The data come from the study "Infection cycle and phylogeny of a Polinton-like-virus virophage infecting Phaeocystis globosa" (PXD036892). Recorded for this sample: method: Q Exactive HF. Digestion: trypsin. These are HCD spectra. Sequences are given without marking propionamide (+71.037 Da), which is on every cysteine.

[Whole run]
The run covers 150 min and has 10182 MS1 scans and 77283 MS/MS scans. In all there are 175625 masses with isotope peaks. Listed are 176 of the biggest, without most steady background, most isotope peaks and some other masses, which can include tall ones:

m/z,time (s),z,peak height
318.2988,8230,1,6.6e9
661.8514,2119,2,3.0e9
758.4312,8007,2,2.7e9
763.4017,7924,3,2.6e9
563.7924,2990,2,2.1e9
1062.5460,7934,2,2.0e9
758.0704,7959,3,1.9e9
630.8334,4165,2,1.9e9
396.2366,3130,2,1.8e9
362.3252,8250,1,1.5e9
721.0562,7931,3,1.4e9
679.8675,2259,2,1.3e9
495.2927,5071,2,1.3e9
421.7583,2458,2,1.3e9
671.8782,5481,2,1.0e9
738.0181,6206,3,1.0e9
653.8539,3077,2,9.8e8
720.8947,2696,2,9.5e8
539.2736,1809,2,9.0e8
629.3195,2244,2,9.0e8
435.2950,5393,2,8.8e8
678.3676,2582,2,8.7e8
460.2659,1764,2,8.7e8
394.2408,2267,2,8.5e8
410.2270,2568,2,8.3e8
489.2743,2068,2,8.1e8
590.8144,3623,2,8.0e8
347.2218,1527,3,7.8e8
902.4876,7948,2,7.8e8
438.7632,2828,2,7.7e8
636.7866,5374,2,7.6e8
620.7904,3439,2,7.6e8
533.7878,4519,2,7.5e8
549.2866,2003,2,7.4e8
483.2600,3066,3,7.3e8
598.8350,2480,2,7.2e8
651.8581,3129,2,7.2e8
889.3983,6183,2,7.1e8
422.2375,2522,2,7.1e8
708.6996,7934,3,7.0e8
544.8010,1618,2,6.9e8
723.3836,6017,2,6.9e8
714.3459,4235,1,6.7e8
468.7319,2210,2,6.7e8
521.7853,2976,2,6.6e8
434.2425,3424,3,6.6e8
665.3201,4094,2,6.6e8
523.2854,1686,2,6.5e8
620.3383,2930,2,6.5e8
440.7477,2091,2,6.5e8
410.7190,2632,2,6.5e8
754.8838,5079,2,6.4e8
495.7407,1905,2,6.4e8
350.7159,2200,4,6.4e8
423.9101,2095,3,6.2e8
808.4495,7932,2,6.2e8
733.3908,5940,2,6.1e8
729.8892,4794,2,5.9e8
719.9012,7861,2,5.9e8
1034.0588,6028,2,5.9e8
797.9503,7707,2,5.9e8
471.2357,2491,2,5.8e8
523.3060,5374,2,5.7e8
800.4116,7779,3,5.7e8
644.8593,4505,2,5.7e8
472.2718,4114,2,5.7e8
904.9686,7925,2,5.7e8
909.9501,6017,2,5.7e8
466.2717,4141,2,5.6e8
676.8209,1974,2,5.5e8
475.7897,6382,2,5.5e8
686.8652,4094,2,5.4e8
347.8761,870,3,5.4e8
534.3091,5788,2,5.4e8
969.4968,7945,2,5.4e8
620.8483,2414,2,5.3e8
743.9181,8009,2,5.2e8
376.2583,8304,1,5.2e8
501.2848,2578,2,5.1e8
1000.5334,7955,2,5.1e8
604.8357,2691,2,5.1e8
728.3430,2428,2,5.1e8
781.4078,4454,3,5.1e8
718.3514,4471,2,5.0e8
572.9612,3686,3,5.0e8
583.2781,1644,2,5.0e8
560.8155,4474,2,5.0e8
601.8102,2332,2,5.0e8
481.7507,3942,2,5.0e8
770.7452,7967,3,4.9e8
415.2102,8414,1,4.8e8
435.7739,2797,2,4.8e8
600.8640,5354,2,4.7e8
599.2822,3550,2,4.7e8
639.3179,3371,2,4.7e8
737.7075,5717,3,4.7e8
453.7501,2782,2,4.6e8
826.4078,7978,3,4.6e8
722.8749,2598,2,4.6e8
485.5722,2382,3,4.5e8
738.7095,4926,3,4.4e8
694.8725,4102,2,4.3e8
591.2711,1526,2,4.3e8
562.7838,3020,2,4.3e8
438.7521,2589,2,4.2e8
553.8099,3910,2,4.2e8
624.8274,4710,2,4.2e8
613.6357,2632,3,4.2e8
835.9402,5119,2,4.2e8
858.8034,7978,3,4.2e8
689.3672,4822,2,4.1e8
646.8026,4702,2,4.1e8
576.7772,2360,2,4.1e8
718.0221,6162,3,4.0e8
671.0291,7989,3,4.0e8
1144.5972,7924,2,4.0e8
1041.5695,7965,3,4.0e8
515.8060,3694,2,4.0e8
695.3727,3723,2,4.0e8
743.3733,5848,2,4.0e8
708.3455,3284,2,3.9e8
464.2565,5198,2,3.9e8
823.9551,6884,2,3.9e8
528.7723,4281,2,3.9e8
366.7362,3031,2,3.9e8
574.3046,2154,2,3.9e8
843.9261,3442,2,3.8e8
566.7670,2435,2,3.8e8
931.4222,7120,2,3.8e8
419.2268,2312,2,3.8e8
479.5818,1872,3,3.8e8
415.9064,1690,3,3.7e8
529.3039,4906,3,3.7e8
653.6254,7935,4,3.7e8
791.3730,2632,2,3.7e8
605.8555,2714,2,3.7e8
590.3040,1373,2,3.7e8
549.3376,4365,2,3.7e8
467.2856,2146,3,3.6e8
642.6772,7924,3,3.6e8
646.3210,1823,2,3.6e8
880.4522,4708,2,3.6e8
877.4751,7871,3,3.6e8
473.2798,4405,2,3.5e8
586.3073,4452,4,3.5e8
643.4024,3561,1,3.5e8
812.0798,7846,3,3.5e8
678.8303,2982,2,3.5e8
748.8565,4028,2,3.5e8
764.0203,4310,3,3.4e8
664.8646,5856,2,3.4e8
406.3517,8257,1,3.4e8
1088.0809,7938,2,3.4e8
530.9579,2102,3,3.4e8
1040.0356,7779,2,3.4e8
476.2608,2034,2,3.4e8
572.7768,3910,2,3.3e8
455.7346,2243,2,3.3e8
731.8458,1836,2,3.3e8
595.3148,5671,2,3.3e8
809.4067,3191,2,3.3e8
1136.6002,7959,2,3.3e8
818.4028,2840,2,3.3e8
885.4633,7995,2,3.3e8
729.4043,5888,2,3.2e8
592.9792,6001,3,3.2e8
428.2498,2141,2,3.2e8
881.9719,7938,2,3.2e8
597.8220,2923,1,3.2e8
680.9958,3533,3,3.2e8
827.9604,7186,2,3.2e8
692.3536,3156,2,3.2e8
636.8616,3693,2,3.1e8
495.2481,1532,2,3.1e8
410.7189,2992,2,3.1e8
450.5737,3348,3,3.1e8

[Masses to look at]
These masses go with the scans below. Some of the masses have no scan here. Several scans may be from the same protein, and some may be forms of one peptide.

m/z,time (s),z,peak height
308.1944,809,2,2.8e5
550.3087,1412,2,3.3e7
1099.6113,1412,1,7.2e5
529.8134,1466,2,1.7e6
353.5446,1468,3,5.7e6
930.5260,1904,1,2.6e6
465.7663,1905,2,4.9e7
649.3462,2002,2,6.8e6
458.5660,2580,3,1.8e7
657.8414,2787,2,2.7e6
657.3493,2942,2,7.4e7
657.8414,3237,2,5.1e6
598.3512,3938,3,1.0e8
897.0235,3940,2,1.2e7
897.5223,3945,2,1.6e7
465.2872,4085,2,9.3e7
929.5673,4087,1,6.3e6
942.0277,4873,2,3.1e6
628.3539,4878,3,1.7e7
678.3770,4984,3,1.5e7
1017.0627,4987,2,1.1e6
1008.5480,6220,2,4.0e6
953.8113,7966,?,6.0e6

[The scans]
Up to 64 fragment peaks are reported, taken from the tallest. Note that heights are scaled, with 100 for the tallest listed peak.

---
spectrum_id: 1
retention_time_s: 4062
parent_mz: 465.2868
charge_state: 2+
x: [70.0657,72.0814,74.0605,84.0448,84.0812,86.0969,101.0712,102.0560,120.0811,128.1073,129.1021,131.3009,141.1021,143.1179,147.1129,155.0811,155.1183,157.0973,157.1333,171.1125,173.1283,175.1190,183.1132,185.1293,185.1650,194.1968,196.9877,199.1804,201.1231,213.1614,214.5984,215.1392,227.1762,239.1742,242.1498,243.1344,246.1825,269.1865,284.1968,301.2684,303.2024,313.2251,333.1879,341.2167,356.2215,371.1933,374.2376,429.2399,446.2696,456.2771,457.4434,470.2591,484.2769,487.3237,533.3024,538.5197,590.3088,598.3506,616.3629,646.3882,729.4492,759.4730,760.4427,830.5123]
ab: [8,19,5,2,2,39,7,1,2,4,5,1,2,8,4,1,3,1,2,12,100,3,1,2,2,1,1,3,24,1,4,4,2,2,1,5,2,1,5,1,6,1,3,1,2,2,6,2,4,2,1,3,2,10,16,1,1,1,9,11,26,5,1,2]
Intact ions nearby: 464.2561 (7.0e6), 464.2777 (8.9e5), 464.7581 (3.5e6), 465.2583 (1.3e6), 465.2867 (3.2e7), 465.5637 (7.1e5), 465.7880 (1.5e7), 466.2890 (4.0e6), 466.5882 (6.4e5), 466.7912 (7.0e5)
Top hit: TVLELAGVK (confidence 99%)
Source protein: Small ribosomal subunit protein uS5c (rps5, A0A891ZP83, Phaeocystis globosa)
Ions assigned:
147.1129  y(1)
246.1825  y(2)
303.2024  y(3)
374.2376  y(4)
487.3237  y(5)
616.3629  y(6)
729.4492  y(7)
201.1231  b(2)
129.1021  y(1)-H2O
598.3506  y(6)-H2O
356.2215  y(7)-H2O++
183.1132  b(2)-H2O
74.0605  a(1)
173.1283  a(2)
456.2771  prec-H2O++
157.0973  internal GV
157.1333  internal LA-CO
185.1293  internal LA
185.1650  internal VL-CO
213.1614  internal VL
215.1392  internal LE-CO
242.1498  internal LAG
243.1344  internal LE
341.2167  internal LAGV
371.1933  internal ELAG
72.0814  Imm-V
84.0448  Imm-E-H2O
84.0812  Imm-K-NH3
86.0969  Imm-L/I
102.0560  Imm-E
Another precursor seems to contribute: VAILSIGTR, 2+, precursor 465.29. Ions: b(2) 171.1125, y(1) 175.1190, b(3) 284.1968, y(3) 333.1879, y(4) 446.2696, y(5) 533.3024, y(6) 646.3882, y(7) 759.4730, y(8) 830.5123

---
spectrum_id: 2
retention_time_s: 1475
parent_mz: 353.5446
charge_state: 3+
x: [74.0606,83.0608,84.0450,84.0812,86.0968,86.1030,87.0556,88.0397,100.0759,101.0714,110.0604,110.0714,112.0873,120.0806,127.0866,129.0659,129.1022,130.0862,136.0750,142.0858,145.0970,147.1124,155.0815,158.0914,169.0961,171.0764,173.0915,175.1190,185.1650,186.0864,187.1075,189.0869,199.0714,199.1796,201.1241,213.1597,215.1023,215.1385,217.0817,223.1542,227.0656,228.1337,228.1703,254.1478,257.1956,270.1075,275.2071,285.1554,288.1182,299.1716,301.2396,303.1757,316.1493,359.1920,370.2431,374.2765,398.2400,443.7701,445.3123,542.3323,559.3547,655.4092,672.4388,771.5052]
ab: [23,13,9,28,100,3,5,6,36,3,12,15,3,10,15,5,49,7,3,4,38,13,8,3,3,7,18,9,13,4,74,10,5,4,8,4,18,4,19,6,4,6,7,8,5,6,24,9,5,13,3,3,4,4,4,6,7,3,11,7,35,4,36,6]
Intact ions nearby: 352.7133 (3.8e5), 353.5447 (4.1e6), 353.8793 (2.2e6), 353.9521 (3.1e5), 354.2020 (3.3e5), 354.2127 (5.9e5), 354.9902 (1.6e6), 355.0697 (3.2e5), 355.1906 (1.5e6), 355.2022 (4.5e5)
Top hit: ATDVINAVKK (confidence 99%)
Source protein: Small ribosomal subunit protein uS5c (rps5, A0A891ZP83, Phaeocystis globosa)
Ions assigned:
147.1124  y(1)
74.0606  y(1)++
275.2071  y(2)
374.2765  y(3)
445.3123  y(4)
559.3547  y(5)
672.4388  y(6)
771.5052  y(7)
443.7701  y(8)++
173.0915  b(2)
288.1182  b(3)
129.1022  y(1)-H2O
130.0862  y(1)-NH3
257.1956  y(2)-H2O
542.3323  y(5)-NH3
655.4092  y(6)-NH3
155.0815  b(2)-H2O
270.1075  b(3)-H2O
145.0970  a(2)
158.0914  internal NA-CO
185.1650  internal VI-CO
186.0864  internal NA
187.1075  internal DV-CO
189.0869  internal TD-CO
199.0714  internal TD-H2O
213.1597  internal VI
215.1023  internal DV
217.0817  internal TD
228.1337  internal IN
228.1703  internal VK
285.1554  internal NAV
299.1716  internal INA
316.1493  internal TDV
398.2400  internal VINA
84.0812  Imm-K-NH3
86.0968  Imm-L/I
87.0556  Imm-N
88.0397  Imm-D

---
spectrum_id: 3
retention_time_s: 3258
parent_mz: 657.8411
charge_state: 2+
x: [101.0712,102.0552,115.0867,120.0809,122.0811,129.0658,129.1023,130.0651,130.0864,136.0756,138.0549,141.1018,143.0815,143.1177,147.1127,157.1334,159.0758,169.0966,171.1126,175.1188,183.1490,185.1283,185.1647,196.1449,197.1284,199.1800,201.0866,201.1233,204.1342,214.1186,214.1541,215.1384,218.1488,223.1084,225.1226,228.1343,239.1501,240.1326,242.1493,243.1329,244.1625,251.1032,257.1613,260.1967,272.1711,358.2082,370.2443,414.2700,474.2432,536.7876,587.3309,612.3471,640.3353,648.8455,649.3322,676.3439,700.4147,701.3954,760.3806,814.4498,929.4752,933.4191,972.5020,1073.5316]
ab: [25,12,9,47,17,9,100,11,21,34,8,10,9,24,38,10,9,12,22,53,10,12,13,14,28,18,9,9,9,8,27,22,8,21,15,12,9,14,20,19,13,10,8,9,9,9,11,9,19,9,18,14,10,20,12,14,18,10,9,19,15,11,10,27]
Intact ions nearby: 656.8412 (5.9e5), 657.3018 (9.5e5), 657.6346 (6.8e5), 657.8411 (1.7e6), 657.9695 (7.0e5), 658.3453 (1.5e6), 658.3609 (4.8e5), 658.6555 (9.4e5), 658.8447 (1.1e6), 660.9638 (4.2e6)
Top hit: QLGSN(+0.98)NLLNNAR (confidence 95%)
Source protein: Small ribosomal subunit protein uS5c (rps5, A0A891ZP83, Phaeocystis globosa)
Ions assigned:
175.1188  y(1)
474.2432  y(4)
587.3309  y(5)
700.4147  y(6)
814.4498  y(7)
929.4752  y(8)
1073.5316  y(10)
242.1493  b(2)
225.1226  b(2)-NH3
101.0712  a(1)
214.1541  a(2)
648.8455  prec-H2O++
649.3322  prec-NH3++

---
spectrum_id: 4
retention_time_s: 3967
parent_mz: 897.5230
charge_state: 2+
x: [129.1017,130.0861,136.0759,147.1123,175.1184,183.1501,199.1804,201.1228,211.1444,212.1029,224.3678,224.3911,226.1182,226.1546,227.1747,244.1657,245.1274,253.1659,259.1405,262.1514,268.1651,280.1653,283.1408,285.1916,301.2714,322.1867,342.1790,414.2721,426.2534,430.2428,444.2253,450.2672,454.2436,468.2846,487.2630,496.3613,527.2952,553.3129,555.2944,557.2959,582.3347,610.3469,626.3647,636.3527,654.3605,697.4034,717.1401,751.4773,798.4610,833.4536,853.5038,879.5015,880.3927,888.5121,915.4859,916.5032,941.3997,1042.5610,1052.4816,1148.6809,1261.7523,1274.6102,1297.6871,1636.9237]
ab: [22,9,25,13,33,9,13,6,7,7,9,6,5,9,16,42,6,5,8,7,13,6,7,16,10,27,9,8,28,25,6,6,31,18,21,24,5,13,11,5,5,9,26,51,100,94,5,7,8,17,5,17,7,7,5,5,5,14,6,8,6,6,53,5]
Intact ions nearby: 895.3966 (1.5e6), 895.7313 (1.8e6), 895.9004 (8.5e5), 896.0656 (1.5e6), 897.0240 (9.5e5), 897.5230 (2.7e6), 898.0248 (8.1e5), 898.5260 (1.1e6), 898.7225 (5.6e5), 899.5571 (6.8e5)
Top hit: LILRPSAPGSGVIAGGATR via the M+1 peak (confidence 90%)
Source protein: Small ribosomal subunit protein uS5c (rps5, A0A891ZP83, Phaeocystis globosa)
Ions assigned:
175.1184  y(1)
1042.5610  y(12)
557.2959  y(13)++
1297.6871  y(15)
227.1747  b(2)
496.3613  b(4)
751.4773  b(7)
1148.6809  b(12)
1261.7523  b(13)
259.1405  y(2)-NH3
444.2253  y(5)-NH3
199.1804  a(2)
888.5121  prec-NH3++

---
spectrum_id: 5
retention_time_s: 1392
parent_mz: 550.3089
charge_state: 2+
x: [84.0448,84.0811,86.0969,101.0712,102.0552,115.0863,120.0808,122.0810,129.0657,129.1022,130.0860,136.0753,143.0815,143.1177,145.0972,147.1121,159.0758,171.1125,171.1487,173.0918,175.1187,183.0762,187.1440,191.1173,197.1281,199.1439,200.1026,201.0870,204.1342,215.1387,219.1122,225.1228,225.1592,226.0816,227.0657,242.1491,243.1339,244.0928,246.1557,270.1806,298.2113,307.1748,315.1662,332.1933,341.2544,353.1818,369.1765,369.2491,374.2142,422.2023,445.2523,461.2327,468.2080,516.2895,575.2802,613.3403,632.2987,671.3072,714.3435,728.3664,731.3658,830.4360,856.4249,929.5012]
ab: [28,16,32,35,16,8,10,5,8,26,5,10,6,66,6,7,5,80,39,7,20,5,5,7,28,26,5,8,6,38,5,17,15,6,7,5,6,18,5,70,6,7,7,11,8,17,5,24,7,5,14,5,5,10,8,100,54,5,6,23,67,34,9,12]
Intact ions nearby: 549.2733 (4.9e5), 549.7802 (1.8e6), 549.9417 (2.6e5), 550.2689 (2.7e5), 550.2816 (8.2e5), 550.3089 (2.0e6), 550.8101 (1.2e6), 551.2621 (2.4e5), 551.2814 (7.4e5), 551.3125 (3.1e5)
Top hit: AVVVVGNEQGK (confidence 99%)
Source protein: Small ribosomal subunit protein uS5c (rps5, A0A891ZP83, Phaeocystis globosa)
Ions assigned:
147.1121  y(1)
204.1342  y(2)
332.1933  y(3)
461.2327  y(4)
575.2802  y(5)
632.2987  y(6)
731.3658  y(7)
830.4360  y(8)
929.5012  y(9)
171.1125  b(2)
270.1806  b(3)
369.2491  b(4)
129.1022  y(1)-H2O
130.0860  y(1)-NH3
315.1662  y(3)-NH3
714.3435  y(7)-NH3
143.1177  a(2)
341.2544  a(4)
298.2113  internal VVV
84.0448  Imm-E-H2O
84.0811  Imm-K-NH3
101.0712  Imm-Q
102.0552  Imm-E

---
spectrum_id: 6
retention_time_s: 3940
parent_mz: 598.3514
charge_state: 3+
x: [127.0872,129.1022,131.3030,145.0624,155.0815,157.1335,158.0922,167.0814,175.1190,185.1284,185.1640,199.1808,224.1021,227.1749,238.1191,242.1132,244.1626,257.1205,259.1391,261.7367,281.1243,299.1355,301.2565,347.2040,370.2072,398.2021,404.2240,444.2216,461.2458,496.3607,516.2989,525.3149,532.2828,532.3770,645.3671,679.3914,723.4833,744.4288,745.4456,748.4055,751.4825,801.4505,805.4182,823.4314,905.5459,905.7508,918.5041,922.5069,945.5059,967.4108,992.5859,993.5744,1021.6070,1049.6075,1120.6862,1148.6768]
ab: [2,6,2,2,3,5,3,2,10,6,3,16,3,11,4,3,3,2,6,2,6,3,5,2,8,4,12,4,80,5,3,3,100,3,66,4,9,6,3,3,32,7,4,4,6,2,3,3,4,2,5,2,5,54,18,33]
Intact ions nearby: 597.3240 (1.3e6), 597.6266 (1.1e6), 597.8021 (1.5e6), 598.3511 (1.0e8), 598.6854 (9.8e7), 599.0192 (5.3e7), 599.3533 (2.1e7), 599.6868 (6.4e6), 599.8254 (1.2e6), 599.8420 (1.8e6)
Top hit: LILRPSAPGSGVIAGGATR (confidence 99%)
Source protein: Small ribosomal subunit protein uS5c (rps5, A0A891ZP83, Phaeocystis globosa)
Ions assigned:
175.1190  y(1)
347.2040  y(3)
404.2240  y(4)
461.2458  y(5)
532.2828  y(6)
645.3671  y(7)
744.4288  y(8)
801.4505  y(9)
945.5059  y(11)
227.1749  b(2)
496.3607  b(4)
751.4825  b(7)
905.5459  b(9)
992.5859  b(10)
1049.6075  b(11)
525.3149  b(11)++
1148.6768  b(12)
158.0922  y(1)-NH3
259.1391  y(2)-NH3
444.2216  y(5)-NH3
516.2989  b(11)-H2O++
199.1808  a(2)
723.4833  a(7)
1021.6070  a(11)
1120.6862  a(12)
127.0872  internal PG-CO
155.0815  internal PG
157.1335  internal IA-CO
185.1284  internal IA
224.1021  internal PGS-H2O
242.1132  internal PGS
299.1355  internal PGSG
398.2021  internal PGSGV

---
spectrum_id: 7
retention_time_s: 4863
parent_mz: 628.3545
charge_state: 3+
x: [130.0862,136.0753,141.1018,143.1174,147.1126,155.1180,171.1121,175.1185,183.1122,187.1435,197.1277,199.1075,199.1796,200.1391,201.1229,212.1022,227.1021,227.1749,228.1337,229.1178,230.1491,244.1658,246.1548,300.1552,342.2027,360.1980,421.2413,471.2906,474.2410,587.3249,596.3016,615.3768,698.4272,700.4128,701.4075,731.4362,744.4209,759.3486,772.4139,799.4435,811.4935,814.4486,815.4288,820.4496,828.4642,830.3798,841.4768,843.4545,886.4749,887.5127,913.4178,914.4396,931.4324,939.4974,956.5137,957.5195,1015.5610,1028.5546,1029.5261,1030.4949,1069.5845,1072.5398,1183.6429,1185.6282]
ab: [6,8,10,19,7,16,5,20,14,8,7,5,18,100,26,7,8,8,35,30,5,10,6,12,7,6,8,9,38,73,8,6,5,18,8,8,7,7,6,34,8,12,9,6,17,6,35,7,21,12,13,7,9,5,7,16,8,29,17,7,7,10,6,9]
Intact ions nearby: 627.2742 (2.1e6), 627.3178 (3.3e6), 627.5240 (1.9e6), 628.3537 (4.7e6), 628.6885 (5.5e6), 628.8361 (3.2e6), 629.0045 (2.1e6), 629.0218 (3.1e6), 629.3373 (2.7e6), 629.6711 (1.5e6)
Compared with scan 3, this peptide measures about 568.37 Da heavier. Shared peaks include scan 3's y(1), y(4), y(5), y(6) and y(7).
Top hit: NILSK(+14.02)QLGSNNLLNNAR (confidence 85%) / another sequence or form (confidence 15%)
Source protein: Small ribosomal subunit protein uS5c (rps5, A0A891ZP83, Phaeocystis globosa)
Ions assigned:
175.1185  y(1)
246.1548  y(2)
360.1980  y(3)
474.2410  y(4)
587.3249  y(5)
700.4128  y(6)
814.4486  y(7)
1072.5398  y(10)
1185.6282  y(11)
828.4642  y(15)++
228.1337  b(2)
698.4272  b(6)
811.4935  b(7)
1069.5845  b(10)
1183.6429  b(11)
200.1391  a(2)
143.1174  internal LG-CO
171.1121  internal LG
183.1122  internal LS-H2O
199.1796  internal IL-CO
201.1229  internal LS
227.1749  internal IL
230.1491  internal SK(+14.02)
471.2906  internal LSK(+14.02)Q

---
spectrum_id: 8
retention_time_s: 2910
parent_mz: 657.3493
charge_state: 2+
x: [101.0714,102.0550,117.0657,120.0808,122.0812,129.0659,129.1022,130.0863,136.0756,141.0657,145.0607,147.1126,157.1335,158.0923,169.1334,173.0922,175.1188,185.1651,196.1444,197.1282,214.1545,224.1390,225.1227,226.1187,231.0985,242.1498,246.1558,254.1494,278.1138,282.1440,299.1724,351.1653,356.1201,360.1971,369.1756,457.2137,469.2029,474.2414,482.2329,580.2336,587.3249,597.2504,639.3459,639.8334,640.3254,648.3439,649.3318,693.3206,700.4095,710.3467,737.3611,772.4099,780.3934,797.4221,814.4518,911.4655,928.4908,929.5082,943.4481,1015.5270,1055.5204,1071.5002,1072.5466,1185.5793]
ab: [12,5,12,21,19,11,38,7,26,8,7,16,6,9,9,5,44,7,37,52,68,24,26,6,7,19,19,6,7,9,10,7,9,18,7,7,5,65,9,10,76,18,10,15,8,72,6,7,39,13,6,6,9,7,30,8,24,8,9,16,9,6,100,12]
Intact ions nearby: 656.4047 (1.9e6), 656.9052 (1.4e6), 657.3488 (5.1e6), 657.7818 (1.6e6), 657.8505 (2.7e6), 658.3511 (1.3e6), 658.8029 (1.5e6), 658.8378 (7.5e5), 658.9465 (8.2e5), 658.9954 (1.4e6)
Relative to scan 3, the neutral mass is about 0.98 Da lighter. The peaks in common include that scan's b(2), y(1), y(4), y(5), y(6) and y(7). Moved by the same mass: scan 3's y(8) to 928.4908, y(10) to 1072.5466.
Top hit: QLGSNNLLNNAR (confidence 99%)
Source protein: Small ribosomal subunit protein uS5c (rps5, A0A891ZP83, Phaeocystis globosa)
Ions assigned:
175.1188  y(1)
246.1558  y(2)
360.1971  y(3)
474.2414  y(4)
587.3249  y(5)
700.4095  y(6)
814.4518  y(7)
928.4908  y(8)
1015.5270  y(9)
1072.5466  y(10)
242.1498  b(2)
299.1724  b(3)
158.0923  y(1)-NH3
457.2137  y(4)-NH3
797.4221  y(7)-NH3
911.4655  y(8)-NH3
1055.5204  y(10)-NH3
224.1390  b(2)-H2O
225.1227  b(2)-NH3
282.1440  b(3)-NH3
369.1756  b(4)-NH3
482.2329  b(5)-H2O
710.3467  b(7)-NH3
101.0714  a(1)
214.1545  a(2)
648.3439  prec-H2O++
117.0657  internal GS-CO
145.0607  internal GS

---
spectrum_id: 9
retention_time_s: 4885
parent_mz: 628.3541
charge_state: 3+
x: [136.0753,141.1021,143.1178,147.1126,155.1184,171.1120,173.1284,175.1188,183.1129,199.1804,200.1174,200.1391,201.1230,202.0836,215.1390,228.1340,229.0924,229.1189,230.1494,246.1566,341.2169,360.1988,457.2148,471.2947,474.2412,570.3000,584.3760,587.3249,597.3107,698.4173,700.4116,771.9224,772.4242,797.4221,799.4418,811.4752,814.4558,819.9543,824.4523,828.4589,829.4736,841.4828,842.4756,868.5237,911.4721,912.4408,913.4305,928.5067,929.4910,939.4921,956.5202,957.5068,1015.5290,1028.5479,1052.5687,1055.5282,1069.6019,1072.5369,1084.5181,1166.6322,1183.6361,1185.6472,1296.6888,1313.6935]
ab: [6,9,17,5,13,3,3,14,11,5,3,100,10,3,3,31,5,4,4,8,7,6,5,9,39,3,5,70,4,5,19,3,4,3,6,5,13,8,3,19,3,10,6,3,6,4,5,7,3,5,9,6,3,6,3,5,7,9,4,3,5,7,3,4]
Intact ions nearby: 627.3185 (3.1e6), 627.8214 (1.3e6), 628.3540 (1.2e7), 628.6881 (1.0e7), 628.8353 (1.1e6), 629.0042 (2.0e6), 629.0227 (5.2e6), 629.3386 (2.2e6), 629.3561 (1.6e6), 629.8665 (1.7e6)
The same precursor as scan 7 and at about the same time. Shared peaks include that scan's y(3), y(4), y(5), y(6), y(7), y(10), y(11) and y(15)++.
Top hit: NILSK(+14.02)QLGSNNLLNNAR (confidence 85%) / another sequence or form (confidence 15%)
Source protein: Small ribosomal subunit protein uS5c (rps5, A0A891ZP83, Phaeocystis globosa)
Ions assigned:
175.1188  y(1)
246.1566  y(2)
360.1988  y(3)
474.2412  y(4)
587.3249  y(5)
700.4116  y(6)
814.4558  y(7)
928.5067  y(8)
1015.5290  y(9)
1072.5369  y(10)
1185.6472  y(11)
1313.6935  y(12)
771.9224  y(14)++
828.4589  y(15)++
228.1340  b(2)
341.2169  b(3)
698.4173  b(6)
868.5237  b(8)
1069.6019  b(10)
1183.6361  b(11)
457.2148  y(4)-NH3
570.3000  y(5)-NH3
797.4221  y(7)-NH3
911.4721  y(8)-NH3
1055.5282  y(10)-NH3
819.9543  y(15)-NH3++
1052.5687  b(10)-NH3
1166.6322  b(11)-NH3
200.1391  a(2)
143.1178  internal LG-CO
171.1120  internal LG
173.1284  internal LS-CO
183.1129  internal LS-H2O
201.1230  internal LS
202.0836  internal SN
229.0924  internal NN
230.1494  internal SK(+14.02)
471.2947  internal LSK(+14.02)Q
772.4242  y(14)++ M+1

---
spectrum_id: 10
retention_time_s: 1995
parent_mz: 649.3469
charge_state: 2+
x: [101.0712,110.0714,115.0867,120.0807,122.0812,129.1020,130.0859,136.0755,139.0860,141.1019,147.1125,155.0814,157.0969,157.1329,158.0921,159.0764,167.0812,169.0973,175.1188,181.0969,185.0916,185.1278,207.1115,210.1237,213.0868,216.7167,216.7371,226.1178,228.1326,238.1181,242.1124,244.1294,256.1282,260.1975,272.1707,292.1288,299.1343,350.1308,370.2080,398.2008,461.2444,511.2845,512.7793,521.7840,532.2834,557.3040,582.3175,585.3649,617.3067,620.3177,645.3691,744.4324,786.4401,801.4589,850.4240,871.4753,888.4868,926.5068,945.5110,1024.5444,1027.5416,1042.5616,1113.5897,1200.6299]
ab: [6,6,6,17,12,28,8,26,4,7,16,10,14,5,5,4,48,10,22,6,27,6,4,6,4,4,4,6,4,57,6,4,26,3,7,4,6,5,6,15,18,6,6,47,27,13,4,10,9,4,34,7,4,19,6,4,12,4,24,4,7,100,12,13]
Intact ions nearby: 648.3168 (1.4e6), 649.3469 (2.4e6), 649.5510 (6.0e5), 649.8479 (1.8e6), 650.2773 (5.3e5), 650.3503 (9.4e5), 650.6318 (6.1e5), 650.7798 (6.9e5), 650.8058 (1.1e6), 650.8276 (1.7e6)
Relative to scan 6, this peptide measures about 495.35 Da lighter. Recurring here: that scan's y(1), y(5), y(6), y(7), y(8), y(9) and y(11). Moved by the same mass: scan 6's b(7) to 256.1282 (b(3) here).
Top hit: PSAPGSGVIAGGATR (confidence 99%)
Source protein: Small ribosomal subunit protein uS5c (rps5, A0A891ZP83, Phaeocystis globosa)
Ions assigned:
175.1188  y(1)
461.2444  y(5)
532.2834  y(6)
645.3691  y(7)
744.4324  y(8)
801.4589  y(9)
888.4868  y(10)
945.5110  y(11)
1042.5616  y(12)
521.7840  y(12)++
1113.5897  y(13)
557.3040  y(13)++
1200.6299  y(14)
185.0916  b(2)
256.1282  b(3)
158.0921  y(1)-NH3
1024.5444  y(12)-H2O
512.7793  y(12)-H2O++
167.0812  b(2)-H2O
238.1181  b(3)-H2O
157.0969  a(2)
228.1326  a(3)
141.1019  internal AP-CO
155.0814  internal PG
157.1329  internal IA-CO
159.0764  internal SA
169.0973  internal AP
185.1278  internal IA
226.1178  internal APG
242.1124  internal PGS
244.1294  internal SGV
299.1343  internal PGSG
398.2008  internal PGSGV
511.2845  internal PGSGVI

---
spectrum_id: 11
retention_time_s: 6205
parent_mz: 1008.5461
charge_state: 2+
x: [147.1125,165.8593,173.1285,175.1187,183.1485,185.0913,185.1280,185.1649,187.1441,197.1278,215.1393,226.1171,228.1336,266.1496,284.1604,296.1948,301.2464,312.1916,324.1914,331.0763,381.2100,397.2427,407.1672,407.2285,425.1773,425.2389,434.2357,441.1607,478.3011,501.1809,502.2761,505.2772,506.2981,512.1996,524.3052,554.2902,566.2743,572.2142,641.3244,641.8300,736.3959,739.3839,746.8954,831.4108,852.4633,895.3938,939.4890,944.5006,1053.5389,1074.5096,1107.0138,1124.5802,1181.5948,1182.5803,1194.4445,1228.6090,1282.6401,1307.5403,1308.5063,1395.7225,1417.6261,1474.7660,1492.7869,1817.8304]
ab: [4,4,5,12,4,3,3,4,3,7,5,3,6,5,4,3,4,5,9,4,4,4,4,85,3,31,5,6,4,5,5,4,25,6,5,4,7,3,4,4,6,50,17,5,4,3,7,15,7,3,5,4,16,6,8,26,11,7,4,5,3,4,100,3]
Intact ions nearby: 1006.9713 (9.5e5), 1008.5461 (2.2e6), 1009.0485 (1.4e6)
Top hit: (-17.03)-QVITVPLTGANSIPHATTGR (confidence 99%)
Source protein: Small ribosomal subunit protein uS5c (rps5, A0A891ZP83, Phaeocystis globosa)
Ions assigned:
175.1187  y(1)
434.2357  y(4)
505.2772  y(5)
739.3839  y(7)
852.4633  y(8)
939.4890  y(9)
1053.5389  y(10)
1124.5802  y(11)
1181.5948  y(12)
1282.6401  y(13)
641.8300  y(13)++
1395.7225  y(14)
1492.7869  y(15)
746.8954  y(15)++
324.1914  b(3)
425.2389  b(4)
524.3052  b(5)
554.2902  y(11)-NH3++
1474.7660  y(15)-H2O
944.5006  y(19)-NH3++
407.2285  b(4)-H2O
506.2981  b(5)-H2O
296.1948  a(3)
397.2427  a(4)
187.1441  internal IT-CO
197.1278  internal VP
215.1393  internal IT
312.1916  internal PLT

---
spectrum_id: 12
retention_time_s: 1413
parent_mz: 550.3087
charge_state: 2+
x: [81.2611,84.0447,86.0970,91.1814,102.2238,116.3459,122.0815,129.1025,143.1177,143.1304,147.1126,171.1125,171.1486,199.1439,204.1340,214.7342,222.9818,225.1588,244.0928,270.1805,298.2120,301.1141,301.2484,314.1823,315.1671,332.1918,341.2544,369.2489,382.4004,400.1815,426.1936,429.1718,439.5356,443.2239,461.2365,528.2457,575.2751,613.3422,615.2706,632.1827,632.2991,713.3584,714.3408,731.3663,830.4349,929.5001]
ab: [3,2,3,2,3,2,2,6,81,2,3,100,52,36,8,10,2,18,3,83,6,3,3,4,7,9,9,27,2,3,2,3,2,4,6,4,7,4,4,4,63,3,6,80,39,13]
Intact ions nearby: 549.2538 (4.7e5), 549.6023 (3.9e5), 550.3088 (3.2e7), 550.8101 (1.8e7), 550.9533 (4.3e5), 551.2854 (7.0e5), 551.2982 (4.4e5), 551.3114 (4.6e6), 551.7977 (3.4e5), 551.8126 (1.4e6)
The same precursor as scan 5 and at about the same time. Recurring here: that scan's y(2), y(3), y(4), y(5), y(6), y(7), y(8) and y(9).
Top hit: AVVVVGNEQGK (confidence 99%)
Source protein: Small ribosomal subunit protein uS5c (rps5, A0A891ZP83, Phaeocystis globosa)
Ions assigned:
147.1126  y(1)
204.1340  y(2)
332.1918  y(3)
461.2365  y(4)
575.2751  y(5)
632.2991  y(6)
731.3663  y(7)
830.4349  y(8)
929.5001  y(9)
171.1125  b(2)
270.1805  b(3)
369.2489  b(4)
129.1025  y(1)-H2O
314.1823  y(3)-H2O
315.1671  y(3)-NH3
443.2239  y(4)-H2O
615.2706  y(6)-NH3
713.3584  y(7)-H2O
714.3408  y(7)-NH3
143.1177  a(2)
341.2544  a(4)
171.1486  internal VV-CO
199.1439  internal VV
244.0928  internal NE
298.2120  internal VVV
301.1141  internal GNE
400.1815  internal VGNE
429.1718  internal GNEQ
84.0447  Imm-E-H2O

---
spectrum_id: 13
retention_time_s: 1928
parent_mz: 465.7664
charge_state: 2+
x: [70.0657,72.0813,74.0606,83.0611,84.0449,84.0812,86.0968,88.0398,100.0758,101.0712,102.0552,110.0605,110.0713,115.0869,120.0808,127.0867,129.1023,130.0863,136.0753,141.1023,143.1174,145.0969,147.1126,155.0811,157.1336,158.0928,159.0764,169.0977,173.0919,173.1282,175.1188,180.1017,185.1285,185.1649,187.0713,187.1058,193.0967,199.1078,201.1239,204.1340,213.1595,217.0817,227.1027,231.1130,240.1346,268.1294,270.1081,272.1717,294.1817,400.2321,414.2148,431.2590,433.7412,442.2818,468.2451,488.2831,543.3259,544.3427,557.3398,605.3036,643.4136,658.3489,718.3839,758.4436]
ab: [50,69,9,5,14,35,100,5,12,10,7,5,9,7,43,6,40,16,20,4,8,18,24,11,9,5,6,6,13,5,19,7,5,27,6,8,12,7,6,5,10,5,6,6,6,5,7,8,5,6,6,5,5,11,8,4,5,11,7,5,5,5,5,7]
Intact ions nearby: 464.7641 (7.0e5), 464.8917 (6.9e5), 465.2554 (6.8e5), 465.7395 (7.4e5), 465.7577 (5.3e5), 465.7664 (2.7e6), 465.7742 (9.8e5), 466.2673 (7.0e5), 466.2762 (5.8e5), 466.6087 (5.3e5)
Relative to scan 2, the neutral mass is about 128.09 Da lighter. Shared peaks include scan 2's b(2) and y(1). Moved by the same mass: that scan's y(5) to 431.2590 (y(4) here), y(6) to 544.3427 (y(5) here), y(7) to 643.4136 (y(6) here).
Top hit: ATDVINAVK (confidence 99%)
Source protein: Small ribosomal subunit protein uS5c (rps5, A0A891ZP83, Phaeocystis globosa)
Ions assigned:
147.1126  y(1)
431.2590  y(4)
544.3427  y(5)
643.4136  y(6)
758.4436  y(7)
173.0919  b(2)
129.1023  y(1)-H2O
130.0863  y(1)-NH3
155.0811  b(2)-H2O
270.1081  b(3)-H2O
145.0969  a(2)
72.0813  Imm-V
74.0606  Imm-T
84.0812  Imm-K-NH3
86.0968  Imm-L/I
88.0398  Imm-D

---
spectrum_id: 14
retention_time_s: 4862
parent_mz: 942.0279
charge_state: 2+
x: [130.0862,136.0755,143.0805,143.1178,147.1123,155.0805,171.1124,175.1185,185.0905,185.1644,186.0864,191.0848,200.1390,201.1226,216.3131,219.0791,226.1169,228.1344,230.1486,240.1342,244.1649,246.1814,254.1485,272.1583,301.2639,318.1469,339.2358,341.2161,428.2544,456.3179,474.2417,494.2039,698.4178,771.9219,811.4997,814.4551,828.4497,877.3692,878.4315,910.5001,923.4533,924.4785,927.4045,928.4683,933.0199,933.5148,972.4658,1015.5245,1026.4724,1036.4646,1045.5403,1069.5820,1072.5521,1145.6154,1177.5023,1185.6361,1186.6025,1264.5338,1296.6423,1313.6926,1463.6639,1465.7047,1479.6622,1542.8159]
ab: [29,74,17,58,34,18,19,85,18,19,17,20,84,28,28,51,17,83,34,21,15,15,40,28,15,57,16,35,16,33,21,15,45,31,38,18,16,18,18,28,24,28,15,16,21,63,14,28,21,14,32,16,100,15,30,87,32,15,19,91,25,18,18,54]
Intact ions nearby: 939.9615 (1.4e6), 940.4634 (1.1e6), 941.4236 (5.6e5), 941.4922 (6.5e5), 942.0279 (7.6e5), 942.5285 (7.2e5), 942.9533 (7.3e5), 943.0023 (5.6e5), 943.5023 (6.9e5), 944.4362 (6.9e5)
Same neutral mass as scan 7, at another charge and at about the same time. Recurring here: that scan's b(7), b(10), y(1), y(4), y(7), y(10), y(11) and y(15)++.
Top hit: NILSK(+14.02)QLGSNNLLNNAR (confidence 90%)
Source protein: Small ribosomal subunit protein uS5c (rps5, A0A891ZP83, Phaeocystis globosa)
Ions assigned:
175.1185  y(1)
474.2417  y(4)
814.4551  y(7)
1015.5245  y(9)
1072.5521  y(10)
1185.6361  y(11)
1313.6926  y(12)
1542.8159  y(14)
771.9219  y(14)++
828.4497  y(15)++
228.1344  b(2)
341.2161  b(3)
428.2544  b(4)
698.4178  b(6)
811.4997  b(7)
1069.5820  b(10)
1296.6423  y(12)-NH3
200.1390  a(2)
933.0199  prec-H2O++
933.5148  prec-NH3++
143.1178  internal LG-CO
171.1124  internal LG
186.0864  internal NA
201.1226  internal LS
230.1486  internal SK(+14.02)
456.3179  internal ILSK(+14.02)

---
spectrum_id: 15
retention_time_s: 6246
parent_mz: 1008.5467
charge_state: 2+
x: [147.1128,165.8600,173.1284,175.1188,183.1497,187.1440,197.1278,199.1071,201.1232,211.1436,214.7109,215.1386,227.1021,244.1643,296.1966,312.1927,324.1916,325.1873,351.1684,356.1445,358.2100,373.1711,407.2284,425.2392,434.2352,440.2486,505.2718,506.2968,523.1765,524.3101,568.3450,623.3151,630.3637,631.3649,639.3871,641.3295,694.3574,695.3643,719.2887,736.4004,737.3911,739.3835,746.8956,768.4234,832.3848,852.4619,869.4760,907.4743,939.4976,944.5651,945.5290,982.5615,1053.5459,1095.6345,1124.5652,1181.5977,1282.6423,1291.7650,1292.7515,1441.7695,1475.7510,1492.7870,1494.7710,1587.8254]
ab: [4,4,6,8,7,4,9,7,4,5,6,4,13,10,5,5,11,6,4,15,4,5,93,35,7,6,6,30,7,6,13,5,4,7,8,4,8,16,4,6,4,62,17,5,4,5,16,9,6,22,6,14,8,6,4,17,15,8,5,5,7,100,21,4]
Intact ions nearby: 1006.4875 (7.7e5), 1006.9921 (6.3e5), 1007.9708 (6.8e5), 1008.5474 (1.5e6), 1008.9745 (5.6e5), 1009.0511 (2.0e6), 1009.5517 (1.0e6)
The same precursor as scan 11. The peaks in common include scan 11's y(7), y(8), y(9), y(10), y(12), y(13), y(15) and y(15)++.
Top hit: (-17.03)-QVITVPLTGANSIPHATTGR (confidence 99%)
Source protein: Small ribosomal subunit protein uS5c (rps5, A0A891ZP83, Phaeocystis globosa)
Ions assigned:
175.1188  y(1)
434.2352  y(4)
505.2718  y(5)
739.3835  y(7)
852.4619  y(8)
939.4976  y(9)
1053.5459  y(10)
1181.5977  y(12)
1282.6423  y(13)
1492.7870  y(15)
746.8956  y(15)++
324.1916  b(3)
425.2392  b(4)
524.3101  b(5)
1475.7510  y(15)-NH3
407.2284  b(4)-H2O
506.2968  b(5)-H2O
945.5290  b(10)-H2O
296.1966  a(3)
173.1284  internal TV-CO
183.1497  internal PL-CO
187.1440  internal IT-CO
197.1278  internal VP
201.1232  internal TV
211.1436  internal PL
215.1386  internal IT
312.1927  internal PLT
440.2486  internal PLTGA

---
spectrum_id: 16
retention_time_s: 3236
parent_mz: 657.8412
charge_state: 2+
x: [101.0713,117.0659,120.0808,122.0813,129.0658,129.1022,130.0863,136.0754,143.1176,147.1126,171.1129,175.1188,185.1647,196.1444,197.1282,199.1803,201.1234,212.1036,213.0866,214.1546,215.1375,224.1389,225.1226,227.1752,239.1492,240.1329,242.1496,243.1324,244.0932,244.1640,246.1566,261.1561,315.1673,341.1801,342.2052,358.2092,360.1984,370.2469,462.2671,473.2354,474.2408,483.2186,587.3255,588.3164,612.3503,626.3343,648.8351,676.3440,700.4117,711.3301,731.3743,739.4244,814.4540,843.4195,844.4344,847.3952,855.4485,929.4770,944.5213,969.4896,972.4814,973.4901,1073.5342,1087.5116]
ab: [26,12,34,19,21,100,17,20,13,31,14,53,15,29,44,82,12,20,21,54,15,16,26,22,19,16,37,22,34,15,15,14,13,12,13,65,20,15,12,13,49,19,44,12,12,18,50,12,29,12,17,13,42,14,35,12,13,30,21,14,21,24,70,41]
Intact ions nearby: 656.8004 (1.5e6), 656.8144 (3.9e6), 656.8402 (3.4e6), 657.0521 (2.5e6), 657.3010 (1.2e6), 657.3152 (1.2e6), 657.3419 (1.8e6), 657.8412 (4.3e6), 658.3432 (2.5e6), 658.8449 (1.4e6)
The same precursor as scan 3 and at about the same time. The peaks in common include scan 3's b(2), y(1), y(4), y(5), y(6), y(7), y(8) and y(10).
Top hit: QLGSN(+0.98)NLLNNAR (confidence 98%)
Source protein: Small ribosomal subunit protein uS5c (rps5, A0A891ZP83, Phaeocystis globosa)
Ions assigned:
175.1188  y(1)
246.1566  y(2)
360.1984  y(3)
474.2408  y(4)
587.3255  y(5)
700.4117  y(6)
814.4540  y(7)
929.4770  y(8)
1073.5342  y(10)
242.1496  b(2)
224.1389  b(2)-H2O
225.1226  b(2)-NH3
483.2186  b(5)-H2O
711.3301  b(7)-NH3
101.0713  a(1)
214.1546  a(2)
648.8351  prec-H2O++

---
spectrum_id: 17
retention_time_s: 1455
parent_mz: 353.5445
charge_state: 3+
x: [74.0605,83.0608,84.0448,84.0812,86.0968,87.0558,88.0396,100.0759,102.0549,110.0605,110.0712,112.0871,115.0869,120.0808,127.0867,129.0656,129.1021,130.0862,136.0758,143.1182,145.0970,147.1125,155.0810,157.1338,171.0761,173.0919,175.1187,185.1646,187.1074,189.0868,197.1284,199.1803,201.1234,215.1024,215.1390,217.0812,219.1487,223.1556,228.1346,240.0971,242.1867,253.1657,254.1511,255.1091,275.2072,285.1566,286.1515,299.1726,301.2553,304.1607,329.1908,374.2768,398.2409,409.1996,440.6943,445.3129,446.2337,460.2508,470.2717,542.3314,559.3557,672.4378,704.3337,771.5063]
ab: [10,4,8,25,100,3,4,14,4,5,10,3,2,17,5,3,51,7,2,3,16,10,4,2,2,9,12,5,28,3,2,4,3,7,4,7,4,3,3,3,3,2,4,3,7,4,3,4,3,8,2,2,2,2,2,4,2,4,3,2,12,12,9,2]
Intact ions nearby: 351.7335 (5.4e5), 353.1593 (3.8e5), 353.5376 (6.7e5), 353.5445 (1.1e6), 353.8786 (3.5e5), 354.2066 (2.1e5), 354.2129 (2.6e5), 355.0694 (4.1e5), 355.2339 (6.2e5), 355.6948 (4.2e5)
Same precursor as scan 2 and at about the same time. The peaks in common include that scan's y(1), y(1)++, y(2), y(3), y(4), y(5), y(6) and y(7).
Top hit: ATDVINAVKK (confidence 99%)
Source protein: Small ribosomal subunit protein uS5c (rps5, A0A891ZP83, Phaeocystis globosa)
Ions assigned:
147.1125  y(1)
74.0605  y(1)++
275.2072  y(2)
374.2768  y(3)
445.3129  y(4)
559.3557  y(5)
672.4378  y(6)
771.5063  y(7)
173.0919  b(2)
129.1021  y(1)-H2O
130.0862  y(1)-NH3
542.3314  y(5)-NH3
155.0810  b(2)-H2O
145.0970  a(2)
285.1566  internal NAV
299.1726  internal INA
398.2409  internal VINA
84.0812  Imm-K-NH3
86.0968  Imm-L/I
87.0558  Imm-N
88.0396  Imm-D

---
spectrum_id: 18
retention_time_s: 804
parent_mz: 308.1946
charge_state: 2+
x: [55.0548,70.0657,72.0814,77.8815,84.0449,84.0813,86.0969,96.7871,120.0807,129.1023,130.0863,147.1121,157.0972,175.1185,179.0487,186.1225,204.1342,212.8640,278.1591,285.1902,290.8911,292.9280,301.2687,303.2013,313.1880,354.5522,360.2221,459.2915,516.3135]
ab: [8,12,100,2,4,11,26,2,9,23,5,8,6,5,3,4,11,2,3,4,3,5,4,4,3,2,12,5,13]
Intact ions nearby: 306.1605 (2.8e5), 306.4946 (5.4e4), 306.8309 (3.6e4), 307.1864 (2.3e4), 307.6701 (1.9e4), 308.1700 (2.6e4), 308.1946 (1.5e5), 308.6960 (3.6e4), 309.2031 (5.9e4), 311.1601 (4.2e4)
Top hit: VGVGVGK (confidence 99%)
Source protein: Small ribosomal subunit protein uS5c (rps5, A0A891ZP83, Phaeocystis globosa)
Ions assigned:
147.1121  y(1)
204.1342  y(2)
303.2013  y(3)
360.2221  y(4)
459.2915  y(5)
516.3135  y(6)
157.0972  b(2)
313.1880  b(4)
130.0863  y(1)-NH3
186.1225  y(2)-H2O
285.1902  y(3)-H2O
129.1023  a(2)
72.0814  Imm-V
84.0813  Imm-K-NH3

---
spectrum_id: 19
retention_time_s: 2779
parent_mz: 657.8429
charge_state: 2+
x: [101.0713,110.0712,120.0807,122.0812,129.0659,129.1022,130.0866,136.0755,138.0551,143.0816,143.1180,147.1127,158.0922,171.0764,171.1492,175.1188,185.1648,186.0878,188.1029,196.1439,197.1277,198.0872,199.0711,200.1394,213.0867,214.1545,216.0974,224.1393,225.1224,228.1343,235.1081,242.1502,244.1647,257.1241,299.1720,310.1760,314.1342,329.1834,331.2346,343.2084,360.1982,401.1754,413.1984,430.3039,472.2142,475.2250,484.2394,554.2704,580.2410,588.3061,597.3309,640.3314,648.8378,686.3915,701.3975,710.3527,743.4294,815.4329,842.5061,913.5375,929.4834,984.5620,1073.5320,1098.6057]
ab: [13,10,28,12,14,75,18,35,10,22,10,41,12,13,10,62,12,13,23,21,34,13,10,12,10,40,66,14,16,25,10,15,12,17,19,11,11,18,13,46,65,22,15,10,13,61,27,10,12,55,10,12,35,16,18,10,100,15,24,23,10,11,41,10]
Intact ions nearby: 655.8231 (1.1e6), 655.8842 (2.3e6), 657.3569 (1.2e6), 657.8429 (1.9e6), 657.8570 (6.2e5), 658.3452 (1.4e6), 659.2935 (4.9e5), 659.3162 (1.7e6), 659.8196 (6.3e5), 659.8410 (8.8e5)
The same precursor as scan 16, but 8 min earlier. A modification may sit on another residue here, which would move the fragments between the two sites. The peaks in common include that scan's b(2), y(1), y(3), y(8) and y(10).
Top hit: QLGSNNLLN(+0.98)NAR (confidence 98%)
Source protein: Small ribosomal subunit protein uS5c (rps5, A0A891ZP83, Phaeocystis globosa)
Ions assigned:
175.1188  y(1)
360.1982  y(3)
475.2250  y(4)
588.3061  y(5)
701.3975  y(6)
815.4329  y(7)
929.4834  y(8)
1073.5320  y(10)
242.1502  b(2)
299.1720  b(3)
158.0922  y(1)-NH3
224.1393  b(2)-H2O
225.1224  b(2)-NH3
710.3527  b(7)-NH3
101.0713  a(1)
214.1545  a(2)
648.8378  prec-H2O++

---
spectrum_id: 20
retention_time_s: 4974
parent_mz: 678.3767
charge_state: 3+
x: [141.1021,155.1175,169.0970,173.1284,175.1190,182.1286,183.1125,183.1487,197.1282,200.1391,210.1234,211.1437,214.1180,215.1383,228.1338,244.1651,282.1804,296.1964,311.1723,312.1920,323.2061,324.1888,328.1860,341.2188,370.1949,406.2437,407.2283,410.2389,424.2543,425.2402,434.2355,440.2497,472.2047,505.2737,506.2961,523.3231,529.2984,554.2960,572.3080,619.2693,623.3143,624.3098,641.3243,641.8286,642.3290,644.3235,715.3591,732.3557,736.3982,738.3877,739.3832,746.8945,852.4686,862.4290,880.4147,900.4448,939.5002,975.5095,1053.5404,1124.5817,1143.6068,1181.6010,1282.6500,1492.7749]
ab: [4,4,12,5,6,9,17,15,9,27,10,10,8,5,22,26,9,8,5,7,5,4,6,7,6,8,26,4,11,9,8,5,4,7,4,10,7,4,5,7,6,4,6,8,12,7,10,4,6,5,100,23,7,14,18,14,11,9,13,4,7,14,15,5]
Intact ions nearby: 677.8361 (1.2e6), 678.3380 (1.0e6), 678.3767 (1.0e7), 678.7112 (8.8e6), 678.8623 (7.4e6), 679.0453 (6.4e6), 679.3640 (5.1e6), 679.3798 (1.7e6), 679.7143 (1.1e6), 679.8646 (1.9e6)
Relative to scan 15, the neutral mass is about 17.03 Da heavier. Recurring here: that scan's y(7), y(8), y(9), y(10), y(12), y(13), y(15) and y(15)++. Moved by the same mass: that scan's b(3) to 341.2188.
Top hit: QVITVPLTGANSIPHATTGR (confidence 99%)
Source protein: Small ribosomal subunit protein uS5c (rps5, A0A891ZP83, Phaeocystis globosa)
Ions assigned:
175.1190  y(1)
434.2355  y(4)
505.2737  y(5)
642.3290  y(6)
739.3832  y(7)
370.1949  y(7)++
852.4686  y(8)
939.5002  y(9)
1053.5404  y(10)
1124.5817  y(11)
1181.6010  y(12)
1282.6500  y(13)
641.8286  y(13)++
1492.7749  y(15)
746.8945  y(15)++
228.1338  b(2)
341.2188  b(3)
738.3877  y(15)-NH3++
210.1234  b(2)-H2O
323.2061  b(3)-H2O
324.1888  b(3)-NH3
424.2543  b(4)-H2O
425.2402  b(4)-NH3
523.3231  b(5)-H2O
200.1391  a(2)
183.1487  internal PL-CO
197.1282  internal VP
211.1437  internal PL
215.1383  internal IT
312.1920  internal PLT
440.2497  internal PLTGA
554.2960  internal PLTGAN

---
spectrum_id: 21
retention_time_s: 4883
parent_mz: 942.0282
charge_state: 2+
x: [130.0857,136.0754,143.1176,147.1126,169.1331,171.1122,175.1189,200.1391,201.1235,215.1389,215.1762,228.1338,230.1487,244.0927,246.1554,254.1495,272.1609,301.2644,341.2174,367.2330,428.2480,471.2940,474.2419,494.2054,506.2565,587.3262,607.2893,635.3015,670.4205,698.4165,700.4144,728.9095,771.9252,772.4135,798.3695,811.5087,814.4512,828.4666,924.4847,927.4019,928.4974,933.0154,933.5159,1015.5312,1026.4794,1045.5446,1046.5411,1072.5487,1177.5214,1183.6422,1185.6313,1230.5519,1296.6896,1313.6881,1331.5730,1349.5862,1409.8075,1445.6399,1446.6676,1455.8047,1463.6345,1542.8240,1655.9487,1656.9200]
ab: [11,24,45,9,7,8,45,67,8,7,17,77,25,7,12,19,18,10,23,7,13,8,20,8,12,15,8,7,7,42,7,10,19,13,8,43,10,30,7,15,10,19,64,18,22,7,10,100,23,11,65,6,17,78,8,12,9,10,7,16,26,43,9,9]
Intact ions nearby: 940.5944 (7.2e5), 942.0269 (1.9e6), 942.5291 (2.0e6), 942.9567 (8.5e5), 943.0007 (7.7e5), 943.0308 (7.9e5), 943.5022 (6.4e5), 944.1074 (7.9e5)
Same neutral mass as scan 7, at another charge and at about the same time. The peaks in common include that scan's y(2), y(4), y(5), y(6), y(7), y(10), y(11) and y(15)++.
Top hit: NILSK(+14.02)QLGSNNLLNNAR (confidence 90%)
Source protein: Small ribosomal subunit protein uS5c (rps5, A0A891ZP83, Phaeocystis globosa)
Ions assigned:
175.1189  y(1)
246.1554  y(2)
474.2419  y(4)
587.3262  y(5)
700.4144  y(6)
814.4512  y(7)
928.4974  y(8)
1015.5312  y(9)
1072.5487  y(10)
1185.6313  y(11)
1313.6881  y(12)
1455.8047  y(13)
1542.8240  y(14)
771.9252  y(14)++
828.4666  y(15)++
228.1338  b(2)
341.2174  b(3)
428.2480  b(4)
698.4165  b(6)
811.5087  b(7)
1183.6422  b(11)
1409.8075  b(13)
200.1391  a(2)
670.4205  a(6)
933.0154  prec-H2O++
933.5159  prec-NH3++
143.1176  internal LG-CO
171.1122  internal LG
201.1235  internal LS
230.1487  internal SK(+14.02)
471.2940  internal LSK(+14.02)Q

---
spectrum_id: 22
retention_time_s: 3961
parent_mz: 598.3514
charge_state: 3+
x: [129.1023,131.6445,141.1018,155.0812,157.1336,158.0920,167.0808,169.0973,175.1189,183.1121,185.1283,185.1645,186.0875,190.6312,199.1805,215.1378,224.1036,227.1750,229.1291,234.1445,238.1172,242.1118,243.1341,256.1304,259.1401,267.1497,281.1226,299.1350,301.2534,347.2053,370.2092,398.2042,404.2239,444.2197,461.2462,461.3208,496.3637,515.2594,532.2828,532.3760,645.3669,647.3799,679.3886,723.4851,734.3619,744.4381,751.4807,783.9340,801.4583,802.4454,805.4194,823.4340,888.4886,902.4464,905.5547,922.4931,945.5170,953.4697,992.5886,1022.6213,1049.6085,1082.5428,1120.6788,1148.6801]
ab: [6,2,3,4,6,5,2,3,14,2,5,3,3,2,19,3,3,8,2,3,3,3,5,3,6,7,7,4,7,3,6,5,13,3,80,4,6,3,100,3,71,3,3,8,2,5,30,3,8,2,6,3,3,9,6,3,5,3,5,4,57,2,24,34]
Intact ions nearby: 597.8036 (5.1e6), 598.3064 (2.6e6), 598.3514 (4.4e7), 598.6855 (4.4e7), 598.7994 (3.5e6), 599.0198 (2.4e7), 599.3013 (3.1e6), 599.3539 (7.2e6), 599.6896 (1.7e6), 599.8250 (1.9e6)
Same precursor as scan 6 and at about the same time. Recurring here: that scan's y(3), y(4), y(5), y(6), y(7), y(8), y(9) and y(11).
Top hit: LILRPSAPGSGVIAGGATR (confidence 99%)
Source protein: Small ribosomal subunit protein uS5c (rps5, A0A891ZP83, Phaeocystis globosa)
Ions assigned:
175.1189  y(1)
347.2053  y(3)
404.2239  y(4)
461.2462  y(5)
532.2828  y(6)
645.3669  y(7)
744.4381  y(8)
801.4583  y(9)
888.4886  y(10)
945.5170  y(11)
783.9340  y(17)++
227.1750  b(2)
496.3637  b(4)
751.4807  b(7)
905.5547  b(9)
992.5886  b(10)
1049.6085  b(11)
1148.6801  b(12)
158.0920  y(1)-NH3
259.1401  y(2)-NH3
444.2197  y(5)-NH3
515.2594  y(6)-NH3
199.1805  a(2)
723.4851  a(7)
1120.6788  a(12)
141.1018  internal AP-CO
155.0812  internal PG
157.1336  internal IA-CO
169.0973  internal AP
185.1283  internal IA
186.0875  internal AGG
224.1036  internal PGS-H2O
238.1172  internal PSA-H2O
242.1118  internal PGS
256.1304  internal PSA
299.1350  internal PGSG
398.2042  internal PGSGV

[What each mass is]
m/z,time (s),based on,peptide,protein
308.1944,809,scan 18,VGVGVGK,rps5
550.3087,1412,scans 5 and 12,AVVVVGNEQGK,rps5
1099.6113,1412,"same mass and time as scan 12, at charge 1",AVVVVGNEQGK,rps5
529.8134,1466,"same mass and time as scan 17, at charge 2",ATDVINAVKK,rps5
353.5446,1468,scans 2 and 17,ATDVINAVKK,rps5
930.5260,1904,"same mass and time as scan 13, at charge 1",ATDVINAVK,rps5
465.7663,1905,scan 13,ATDVINAVK,rps5
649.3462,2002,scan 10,PSAPGSGVIAGGATR,rps5
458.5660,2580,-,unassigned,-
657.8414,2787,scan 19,QLGSNNLLN(+0.98)NAR,rps5
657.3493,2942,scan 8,QLGSNNLLNNAR,rps5
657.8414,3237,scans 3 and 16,QLGSN(+0.98)NLLNNAR,rps5
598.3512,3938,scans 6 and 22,LILRPSAPGSGVIAGGATR,rps5
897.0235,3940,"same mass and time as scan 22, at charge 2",LILRPSAPGSGVIAGGATR,rps5
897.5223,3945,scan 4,LILRPSAPGSGVIAGGATR via the M+1 peak,rps5
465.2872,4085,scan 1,TVLELAGVK,rps5
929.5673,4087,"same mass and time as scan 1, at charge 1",TVLELAGVK,rps5
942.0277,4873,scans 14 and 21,NILSK(+14.02)QLGSNNLLNNAR,rps5
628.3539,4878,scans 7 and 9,NILSK(+14.02)QLGSNNLLNNAR,rps5
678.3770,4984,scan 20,QVITVPLTGANSIPHATTGR,rps5
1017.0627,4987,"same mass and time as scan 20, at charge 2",QVITVPLTGANSIPHATTGR,rps5
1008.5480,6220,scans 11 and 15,(-17.03)-QVITVPLTGANSIPHATTGR,rps5
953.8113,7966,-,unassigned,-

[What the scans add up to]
- Scans 1, 2, 3, 4, 5, 6, 7, 8, 9, 10, 11, 12, 13, 14, 15, 16, 17, 18, 19, 20, 21 and 22: 10 peptides of Small ribosomal subunit protein uS5c (rps5, A0A891ZP83, Phaeocystis globosa). These scans cover residues 41-68, 76-95 and 101-145 of its 162 residues.